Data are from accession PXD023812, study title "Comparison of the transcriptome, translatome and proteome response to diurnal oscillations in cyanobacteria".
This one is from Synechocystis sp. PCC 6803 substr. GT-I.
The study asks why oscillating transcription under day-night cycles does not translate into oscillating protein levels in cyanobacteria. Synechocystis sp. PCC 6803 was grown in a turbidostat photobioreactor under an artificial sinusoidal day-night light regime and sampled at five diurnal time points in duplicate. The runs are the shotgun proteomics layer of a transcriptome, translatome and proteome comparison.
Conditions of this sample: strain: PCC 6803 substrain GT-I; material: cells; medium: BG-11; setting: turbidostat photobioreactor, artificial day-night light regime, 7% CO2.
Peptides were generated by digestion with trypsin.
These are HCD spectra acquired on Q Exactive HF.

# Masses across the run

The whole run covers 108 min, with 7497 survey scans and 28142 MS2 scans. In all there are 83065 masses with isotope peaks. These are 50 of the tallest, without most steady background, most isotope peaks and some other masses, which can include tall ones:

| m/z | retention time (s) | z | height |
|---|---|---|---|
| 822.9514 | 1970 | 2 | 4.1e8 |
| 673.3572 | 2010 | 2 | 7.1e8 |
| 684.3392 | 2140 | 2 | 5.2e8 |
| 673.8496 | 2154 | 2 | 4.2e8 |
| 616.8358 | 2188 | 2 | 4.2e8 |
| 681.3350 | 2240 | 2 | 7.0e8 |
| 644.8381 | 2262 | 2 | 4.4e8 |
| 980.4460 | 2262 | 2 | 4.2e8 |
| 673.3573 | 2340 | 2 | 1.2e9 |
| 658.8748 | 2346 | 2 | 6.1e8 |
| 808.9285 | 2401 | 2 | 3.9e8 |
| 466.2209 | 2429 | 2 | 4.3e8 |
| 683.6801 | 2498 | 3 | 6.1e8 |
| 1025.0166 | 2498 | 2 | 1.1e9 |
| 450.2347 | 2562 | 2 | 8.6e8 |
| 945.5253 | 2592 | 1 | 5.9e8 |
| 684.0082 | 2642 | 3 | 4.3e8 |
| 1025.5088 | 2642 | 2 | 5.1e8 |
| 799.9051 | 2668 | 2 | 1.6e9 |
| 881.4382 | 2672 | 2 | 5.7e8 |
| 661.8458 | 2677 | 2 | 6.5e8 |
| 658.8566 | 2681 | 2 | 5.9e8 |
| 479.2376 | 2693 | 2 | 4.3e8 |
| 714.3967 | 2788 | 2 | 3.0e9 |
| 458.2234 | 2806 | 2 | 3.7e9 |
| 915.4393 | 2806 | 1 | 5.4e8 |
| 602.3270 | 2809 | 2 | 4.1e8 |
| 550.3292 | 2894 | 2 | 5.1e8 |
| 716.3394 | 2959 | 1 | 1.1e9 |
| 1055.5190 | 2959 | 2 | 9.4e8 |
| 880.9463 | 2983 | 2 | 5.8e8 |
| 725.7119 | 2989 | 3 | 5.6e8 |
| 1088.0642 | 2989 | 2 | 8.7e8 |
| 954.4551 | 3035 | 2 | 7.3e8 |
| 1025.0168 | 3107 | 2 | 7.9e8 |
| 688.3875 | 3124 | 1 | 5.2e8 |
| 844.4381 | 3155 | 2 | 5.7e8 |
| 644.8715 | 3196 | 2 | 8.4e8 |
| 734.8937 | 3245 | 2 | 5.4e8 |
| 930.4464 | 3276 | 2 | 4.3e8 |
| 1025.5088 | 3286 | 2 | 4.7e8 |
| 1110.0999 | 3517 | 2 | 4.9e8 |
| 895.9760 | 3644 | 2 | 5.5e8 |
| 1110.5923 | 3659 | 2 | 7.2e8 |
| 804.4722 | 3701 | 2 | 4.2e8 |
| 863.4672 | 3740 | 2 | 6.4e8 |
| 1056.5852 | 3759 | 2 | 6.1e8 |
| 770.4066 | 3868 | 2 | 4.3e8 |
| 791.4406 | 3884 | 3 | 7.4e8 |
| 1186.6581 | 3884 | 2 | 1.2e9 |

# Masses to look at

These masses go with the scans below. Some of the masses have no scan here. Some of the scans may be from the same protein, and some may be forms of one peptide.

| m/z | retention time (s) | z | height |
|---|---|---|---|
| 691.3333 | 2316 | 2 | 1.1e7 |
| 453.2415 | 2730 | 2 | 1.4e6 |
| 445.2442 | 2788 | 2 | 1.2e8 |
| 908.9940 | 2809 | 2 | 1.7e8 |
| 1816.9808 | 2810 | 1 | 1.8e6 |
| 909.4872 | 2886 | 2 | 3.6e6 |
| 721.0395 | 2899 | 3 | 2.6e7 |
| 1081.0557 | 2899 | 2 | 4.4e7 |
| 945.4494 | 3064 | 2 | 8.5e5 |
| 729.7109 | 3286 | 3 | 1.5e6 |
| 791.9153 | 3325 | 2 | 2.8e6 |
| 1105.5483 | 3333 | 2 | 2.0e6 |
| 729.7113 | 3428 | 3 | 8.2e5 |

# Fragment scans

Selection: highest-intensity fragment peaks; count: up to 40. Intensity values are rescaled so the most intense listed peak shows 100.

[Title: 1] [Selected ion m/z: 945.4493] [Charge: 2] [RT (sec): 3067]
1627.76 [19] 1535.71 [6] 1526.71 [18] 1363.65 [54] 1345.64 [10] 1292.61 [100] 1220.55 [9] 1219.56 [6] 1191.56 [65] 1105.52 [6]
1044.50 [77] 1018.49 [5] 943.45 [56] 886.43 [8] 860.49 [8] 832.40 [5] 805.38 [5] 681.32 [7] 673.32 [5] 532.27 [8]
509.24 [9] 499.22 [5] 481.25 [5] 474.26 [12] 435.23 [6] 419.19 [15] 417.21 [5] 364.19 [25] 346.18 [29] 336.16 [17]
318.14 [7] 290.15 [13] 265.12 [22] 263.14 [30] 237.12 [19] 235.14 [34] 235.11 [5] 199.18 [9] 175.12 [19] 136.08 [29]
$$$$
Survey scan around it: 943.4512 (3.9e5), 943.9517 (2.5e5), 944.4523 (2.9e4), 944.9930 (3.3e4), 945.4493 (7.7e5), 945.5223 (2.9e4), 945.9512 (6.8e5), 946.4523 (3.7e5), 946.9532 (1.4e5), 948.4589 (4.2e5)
Matched peaks: 175.12: y1, 290.15: y2, 419.19: y3, 532.27: y4, 886.43: y8, 943.45: y9, 1044.50: y10, 1191.56: y11, 1292.61: y12, 1363.65: y13, 1526.71: y14, 1627.76: y15, 263.14: b2, 364.19: b3, 1345.64: y13-H2O, 673.32: y13-H2O 2+, 805.38: y15-H2O 2+, 346.18: b3-H2O, 509.24: b4-H2O, 681.32: b6-H2O, 235.14: a2, 235.11: int YA, 237.12: int TY-CO, 265.12: int TY, 318.14: int TYA-H2O, 336.16: int TYA, 435.23: int VTYA, 136.08: imm Y
Plausible peptides:
  YVTYATFTGD[Dehydrated]ASVLEDR - fair, 75%
  YVTYATFTGDAS[Dehydrated]VLEDR - speculative, 10%
Same sequence; the site is what is uncertain.
Protein: C-phycocyanin beta subunit (cpcB, Q54714)

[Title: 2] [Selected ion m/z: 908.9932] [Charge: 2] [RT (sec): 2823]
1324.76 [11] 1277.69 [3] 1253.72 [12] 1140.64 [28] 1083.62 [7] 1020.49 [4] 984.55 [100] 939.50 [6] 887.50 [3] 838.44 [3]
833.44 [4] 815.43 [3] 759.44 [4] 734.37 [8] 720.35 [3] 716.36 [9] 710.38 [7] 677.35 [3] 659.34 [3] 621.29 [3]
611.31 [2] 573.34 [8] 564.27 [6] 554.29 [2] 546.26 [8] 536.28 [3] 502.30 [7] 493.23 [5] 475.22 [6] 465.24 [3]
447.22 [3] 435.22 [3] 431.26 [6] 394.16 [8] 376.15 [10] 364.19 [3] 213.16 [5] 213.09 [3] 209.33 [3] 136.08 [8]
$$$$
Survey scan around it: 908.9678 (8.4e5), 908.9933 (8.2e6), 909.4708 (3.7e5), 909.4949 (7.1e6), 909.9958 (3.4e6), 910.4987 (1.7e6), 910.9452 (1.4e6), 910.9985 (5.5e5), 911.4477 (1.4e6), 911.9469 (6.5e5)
Matched peaks: 431.26: y4, 502.30: y5, 573.34: y6, 759.44: y8, 887.50: y10, 984.55: y11, 1083.62: y12, 1140.64: y13, 1253.72: y14, 1324.76: y15, 394.16: b3, 493.23: b4, 564.27: b5, 677.35: b6, 734.37: b7, 833.44: b8, 213.09: b2-H2O, 376.15: b3-H2O, 475.22: b4-H2O, 546.26: b5-H2O, 659.34: b6-H2O, 716.36: b7-H2O, 815.43: b8-H2O, 465.24: a4, 364.19: int TYV, 435.22: int TYVA, 136.08: imm Y
Plausible peptides:
  ETYVALGVPGASVAAGVQK - firm, 99%
Protein: C-phycocyanin beta subunit (cpcB, Q54714)

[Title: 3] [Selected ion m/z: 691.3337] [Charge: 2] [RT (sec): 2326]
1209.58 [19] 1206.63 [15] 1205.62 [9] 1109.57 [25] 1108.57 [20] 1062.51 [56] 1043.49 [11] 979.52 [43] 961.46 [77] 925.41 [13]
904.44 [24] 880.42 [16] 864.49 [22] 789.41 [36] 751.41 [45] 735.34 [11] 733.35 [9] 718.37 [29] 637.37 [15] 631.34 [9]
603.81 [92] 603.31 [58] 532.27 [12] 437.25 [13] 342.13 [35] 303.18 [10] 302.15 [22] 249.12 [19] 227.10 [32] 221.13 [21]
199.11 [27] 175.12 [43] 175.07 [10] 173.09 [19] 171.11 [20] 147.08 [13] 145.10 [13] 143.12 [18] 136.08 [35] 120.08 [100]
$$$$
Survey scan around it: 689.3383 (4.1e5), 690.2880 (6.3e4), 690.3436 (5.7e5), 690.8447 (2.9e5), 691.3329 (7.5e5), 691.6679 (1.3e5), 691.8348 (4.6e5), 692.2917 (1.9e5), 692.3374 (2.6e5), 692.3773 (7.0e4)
Matched peaks: 175.12: y1, 532.27: y4, 631.34: y5, 718.37: y6, 789.41: y7, 904.44: y8, 961.46: y9, 1062.51: y10, 1209.58: y11, 173.09: b2, 302.15: b3-H2O, 145.10: a2, 221.13: int TF-CO, 249.12: int TF, 120.08: imm F
Plausible peptides:
  ATFTGDASVLEDR - firm, 99%
Protein: C-phycocyanin beta subunit (cpcB, Q54714)

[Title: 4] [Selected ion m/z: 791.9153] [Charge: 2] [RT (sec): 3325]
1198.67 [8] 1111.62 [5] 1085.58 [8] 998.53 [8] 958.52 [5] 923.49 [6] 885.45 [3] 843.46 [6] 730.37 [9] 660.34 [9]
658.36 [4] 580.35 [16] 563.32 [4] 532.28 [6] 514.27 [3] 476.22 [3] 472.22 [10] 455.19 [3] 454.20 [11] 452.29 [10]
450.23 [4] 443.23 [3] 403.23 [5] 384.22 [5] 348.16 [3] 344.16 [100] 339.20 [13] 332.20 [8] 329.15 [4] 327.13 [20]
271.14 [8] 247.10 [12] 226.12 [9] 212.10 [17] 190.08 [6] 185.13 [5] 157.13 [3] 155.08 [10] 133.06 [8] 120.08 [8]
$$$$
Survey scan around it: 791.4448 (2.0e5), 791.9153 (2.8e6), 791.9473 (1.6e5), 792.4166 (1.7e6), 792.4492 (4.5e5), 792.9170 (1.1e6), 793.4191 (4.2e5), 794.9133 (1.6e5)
Matched peaks: 133.06: y1, 190.08: y2, 247.10: y3, 344.16: y4, 472.22: y5, 923.49: y9, 185.13: b2, 332.20: b3, 403.23: b4, 532.28: b5, 660.34: b6, 885.45: b8, 998.53: b9, 1111.62: b10, 327.13: y4-NH3, 455.19: y5-NH3, 514.27: b5-H2O, 157.13: a2, 155.08: int PG, 212.10: int PGG, 226.12: int QP, 329.15: int AEQ, 339.20: int PQL, 348.16: int FAE, 452.29: int PQLI, 476.22: int FAEQ, 580.35: int PQLIQ, 120.08: imm F
Plausible peptides:
  ALFAEQPQLIQPGGN - firm, 99%
Protein: C-phycocyanin beta subunit (cpcB, Q54714)

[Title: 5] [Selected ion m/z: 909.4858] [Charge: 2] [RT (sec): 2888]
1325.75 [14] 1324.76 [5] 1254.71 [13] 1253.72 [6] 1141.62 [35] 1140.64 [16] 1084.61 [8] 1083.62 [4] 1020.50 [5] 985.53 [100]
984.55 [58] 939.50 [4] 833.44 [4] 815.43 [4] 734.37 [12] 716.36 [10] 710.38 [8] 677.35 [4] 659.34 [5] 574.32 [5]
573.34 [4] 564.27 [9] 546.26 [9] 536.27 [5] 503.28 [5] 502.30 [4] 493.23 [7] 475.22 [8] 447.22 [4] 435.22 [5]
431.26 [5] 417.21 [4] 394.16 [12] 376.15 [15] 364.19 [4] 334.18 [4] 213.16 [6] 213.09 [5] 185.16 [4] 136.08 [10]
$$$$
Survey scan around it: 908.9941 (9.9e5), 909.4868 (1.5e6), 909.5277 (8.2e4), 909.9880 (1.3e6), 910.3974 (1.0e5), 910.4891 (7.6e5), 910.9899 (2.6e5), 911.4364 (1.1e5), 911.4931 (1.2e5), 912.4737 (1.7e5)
Matched peaks: none
Plausible peptides: unidentified

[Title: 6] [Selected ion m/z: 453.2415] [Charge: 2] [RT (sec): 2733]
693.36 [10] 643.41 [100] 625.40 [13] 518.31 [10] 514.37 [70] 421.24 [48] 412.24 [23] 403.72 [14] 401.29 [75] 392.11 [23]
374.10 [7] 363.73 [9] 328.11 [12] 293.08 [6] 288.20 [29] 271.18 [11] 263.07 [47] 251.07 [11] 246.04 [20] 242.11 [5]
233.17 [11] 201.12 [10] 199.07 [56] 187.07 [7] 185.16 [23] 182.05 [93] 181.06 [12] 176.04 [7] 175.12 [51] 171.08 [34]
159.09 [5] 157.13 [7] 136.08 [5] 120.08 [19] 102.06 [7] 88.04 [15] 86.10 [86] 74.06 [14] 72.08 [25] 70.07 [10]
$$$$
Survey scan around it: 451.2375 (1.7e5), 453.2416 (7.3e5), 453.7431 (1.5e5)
Matched peaks: 175.12: y1, 288.20: y2, 401.29: y3, 514.37: y4, 643.41: y5, 263.07: b2, 392.11: b3, 271.18: y2-NH3, 625.40: y5-H2O, 199.07: b2-CH4SO, 328.11: b3-CH4SO, 374.10: b3-H2O, 88.04: a1, 421.24: prec-CH4SO 2+, 86.10: imm L/I, 102.06: imm E
Plausible peptides:
  DM[Oxidation]EIILR - firm, 99%
Protein: C-phycocyanin beta subunit (cpcB, Q54714)

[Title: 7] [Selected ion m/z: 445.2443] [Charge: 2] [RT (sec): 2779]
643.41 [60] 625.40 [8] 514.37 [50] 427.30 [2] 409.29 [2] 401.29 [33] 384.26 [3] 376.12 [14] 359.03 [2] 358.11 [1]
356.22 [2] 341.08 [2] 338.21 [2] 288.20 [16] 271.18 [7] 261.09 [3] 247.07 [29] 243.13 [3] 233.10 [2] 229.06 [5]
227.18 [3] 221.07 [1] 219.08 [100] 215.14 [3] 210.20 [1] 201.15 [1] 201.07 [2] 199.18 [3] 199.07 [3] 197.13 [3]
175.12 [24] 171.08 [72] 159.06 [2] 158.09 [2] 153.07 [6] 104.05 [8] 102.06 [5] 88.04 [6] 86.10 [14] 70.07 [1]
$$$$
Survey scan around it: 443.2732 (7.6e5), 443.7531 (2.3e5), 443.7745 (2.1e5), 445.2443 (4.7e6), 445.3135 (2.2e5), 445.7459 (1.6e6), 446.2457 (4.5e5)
Compared with scan 6, the neutral mass is about 15.99 Da lighter. Recurring here: that scan's y1, y2, y3, y4 and y5. Moved by the same mass: that scan's b2 to 247.07, b3 to 376.12.
Matched peaks: 175.12: y1, 288.20: y2, 401.29: y3, 514.37: y4, 643.41: y5, 247.07: b2, 376.12: b3, 158.09: y1-NH3, 271.18: y2-NH3, 384.26: y3-NH3, 625.40: y5-H2O, 229.06: b2-H2O, 358.11: b3-H2O, 88.04: a1, 219.08: a2, 199.18: int II-CO, 215.14: int EI-CO, 227.18: int II, 233.10: int ME-CO, 243.13: int EI, 261.09: int ME, 338.21: int EII-H2O, 356.22: int EII, 86.10: imm L/I, 102.06: imm E, 104.05: imm M
Plausible peptides:
  DMEIILR - firm, 99%
Protein: C-phycocyanin beta subunit (cpcB, Q54714)

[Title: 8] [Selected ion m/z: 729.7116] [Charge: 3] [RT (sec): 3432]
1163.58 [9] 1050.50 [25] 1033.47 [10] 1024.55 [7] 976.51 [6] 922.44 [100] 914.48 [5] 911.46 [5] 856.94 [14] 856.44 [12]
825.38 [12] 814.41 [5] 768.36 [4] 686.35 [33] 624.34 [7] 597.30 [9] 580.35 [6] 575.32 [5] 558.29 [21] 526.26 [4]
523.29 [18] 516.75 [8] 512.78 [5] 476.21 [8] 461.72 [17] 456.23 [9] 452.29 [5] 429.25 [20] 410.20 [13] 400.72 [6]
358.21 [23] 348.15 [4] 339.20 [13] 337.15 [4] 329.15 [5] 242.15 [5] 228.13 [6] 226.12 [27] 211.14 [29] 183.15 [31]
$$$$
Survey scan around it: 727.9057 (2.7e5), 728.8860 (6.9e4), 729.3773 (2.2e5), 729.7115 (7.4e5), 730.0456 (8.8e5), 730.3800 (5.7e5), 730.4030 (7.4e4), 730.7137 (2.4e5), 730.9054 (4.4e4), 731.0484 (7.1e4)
Matched peaks: 526.26: y4, 597.30: y5, 768.36: y7, 825.38: y8, 922.44: y9, 461.72: y9 2+, 1050.50: y10, 1163.58: y11, 211.14: b2, 358.21: b3, 429.25: b4, 558.29: b5, 686.35: b6, 911.46: b8, 1024.55: b9, 1033.47: y10-NH3, 516.75: y10-H2O 2+, 183.15: a2, 226.12: int QP, 242.15: int QL, 329.15: int AEQ, 339.20: int PQL, 348.15: int FAE, 452.29: int PQLI, 476.21: int FAEQ, 580.35: int PQLIQ
Plausible peptides:
  [Delta:H(2)C(2)]-ALFAEQPQLIQPGGNAYTSR - good, 85%
Protein: C-phycocyanin beta subunit (cpcB, Q54714)

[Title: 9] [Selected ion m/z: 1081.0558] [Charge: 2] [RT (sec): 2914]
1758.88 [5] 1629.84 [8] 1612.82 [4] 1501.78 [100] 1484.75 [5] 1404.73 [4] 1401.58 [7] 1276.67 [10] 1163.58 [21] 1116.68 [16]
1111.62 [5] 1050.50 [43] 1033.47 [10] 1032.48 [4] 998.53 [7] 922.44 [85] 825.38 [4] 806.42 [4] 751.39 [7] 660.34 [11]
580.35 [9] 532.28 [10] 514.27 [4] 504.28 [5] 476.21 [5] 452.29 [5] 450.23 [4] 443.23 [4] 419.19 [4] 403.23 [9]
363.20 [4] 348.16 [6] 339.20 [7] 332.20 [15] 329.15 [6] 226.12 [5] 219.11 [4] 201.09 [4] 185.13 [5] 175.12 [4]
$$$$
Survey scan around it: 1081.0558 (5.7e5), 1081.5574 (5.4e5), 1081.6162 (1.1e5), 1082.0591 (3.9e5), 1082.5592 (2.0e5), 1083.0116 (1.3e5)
Compared with scan 8, the neutral mass is about 26.02 Da lighter. Shared peaks include scan 8's y8, y9, y10 and y11. Moved by the same mass: scan 8's b2 to 185.13, b3 to 332.20, b4 to 403.23, b5 to 532.28, b6 to 660.34.
Matched peaks: 175.12: y1, 363.20: y3, 825.38: y8, 922.44: y9, 1050.50: y10, 1163.58: y11, 1276.67: y12, 1404.73: y13, 1501.78: y14, 751.39: y14 2+, 1629.84: y15, 1758.88: y16, 185.13: b2, 332.20: b3, 403.23: b4, 532.28: b5, 660.34: b6, 998.53: b9, 1111.62: b10, 1032.48: y10-H2O, 1033.47: y10-NH3, 1484.75: y14-NH3, 806.42: y15-H2O 2+, 514.27: b5-H2O, 504.28: a5, 201.09: int AE, 219.11: int FA, 226.12: int QP, 329.15: int AEQ, 339.20: int PQL, 348.16: int FAE, 452.29: int PQLI, 476.21: int FAEQ, 580.35: int PQLIQ
Plausible peptides:
  ALFAEQPQLIQPGGNAYTSR - firm, 99%
Protein: C-phycocyanin beta subunit (cpcB, Q54714)

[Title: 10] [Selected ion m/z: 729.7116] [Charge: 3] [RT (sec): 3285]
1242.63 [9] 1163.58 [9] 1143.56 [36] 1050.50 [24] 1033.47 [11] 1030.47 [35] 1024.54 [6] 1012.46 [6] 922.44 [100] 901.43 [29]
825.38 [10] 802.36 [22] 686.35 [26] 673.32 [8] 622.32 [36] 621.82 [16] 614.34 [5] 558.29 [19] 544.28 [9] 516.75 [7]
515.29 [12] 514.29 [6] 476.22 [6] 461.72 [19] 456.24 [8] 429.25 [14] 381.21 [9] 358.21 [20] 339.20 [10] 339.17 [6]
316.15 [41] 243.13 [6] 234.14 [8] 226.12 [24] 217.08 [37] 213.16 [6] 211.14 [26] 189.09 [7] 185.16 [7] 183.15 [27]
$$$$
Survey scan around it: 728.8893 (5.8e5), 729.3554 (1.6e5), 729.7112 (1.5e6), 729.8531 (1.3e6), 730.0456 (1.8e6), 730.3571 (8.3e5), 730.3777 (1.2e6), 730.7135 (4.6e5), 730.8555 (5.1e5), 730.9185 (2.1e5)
Matched peaks: 825.38: y8, 922.44: y9, 461.72: y9 2+, 1050.50: y10, 1163.58: y11, 211.14: b2, 358.21: b3, 429.25: b4, 558.29: b5, 686.35: b6, 1024.54: b9, 1033.47: y10-NH3, 516.75: y10-H2O 2+, 183.15: a2, 189.09: int TS, 226.12: int QP, 339.20: int PQL, 476.22: int FAEQ
Plausible peptides:
  [Delta:H(2)C(2)]-ALFAEQPQLIQPGGNAYTSR - tentative, 40%
Protein: C-phycocyanin beta subunit (cpcB, Q54714), if the peptide is right

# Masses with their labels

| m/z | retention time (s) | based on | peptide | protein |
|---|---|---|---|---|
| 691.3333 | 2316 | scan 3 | ATFTGDASVLEDR | cpcB |
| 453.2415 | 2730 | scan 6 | DM[Oxidation]EIILR | cpcB |
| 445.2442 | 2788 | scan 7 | DMEIILR | cpcB |
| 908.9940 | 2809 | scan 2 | ETYVALGVPGASVAAGVQK | cpcB |
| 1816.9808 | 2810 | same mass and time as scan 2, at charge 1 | ETYVALGVPGASVAAGVQK | cpcB |
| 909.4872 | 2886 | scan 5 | unlabelled | - |
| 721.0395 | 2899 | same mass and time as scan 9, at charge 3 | ALFAEQPQLIQPGGNAYTSR | cpcB |
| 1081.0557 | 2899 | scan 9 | ALFAEQPQLIQPGGNAYTSR | cpcB |
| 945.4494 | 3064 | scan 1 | YVTYATFTGD[Dehydrated]ASVLEDR (site uncertain) | cpcB |
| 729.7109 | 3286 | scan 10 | [Delta:H(2)C(2)]-ALFAEQPQLIQPGGNAYTSR (only a guess) | cpcB, if the peptide is right |
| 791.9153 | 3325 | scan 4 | ALFAEQPQLIQPGGN | cpcB |
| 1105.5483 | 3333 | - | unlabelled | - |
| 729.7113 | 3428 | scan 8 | [Delta:H(2)C(2)]-ALFAEQPQLIQPGGNAYTSR | cpcB |

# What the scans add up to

- Scans 1, 2, 3, 4, 6, 7, 8 and 9: 6 peptides of C-phycocyanin beta subunit (cpcB, Q54714). These scans cover residues 58-77, 85-108 and 115-133 of its 172 residues. Scan 10 may belong here too.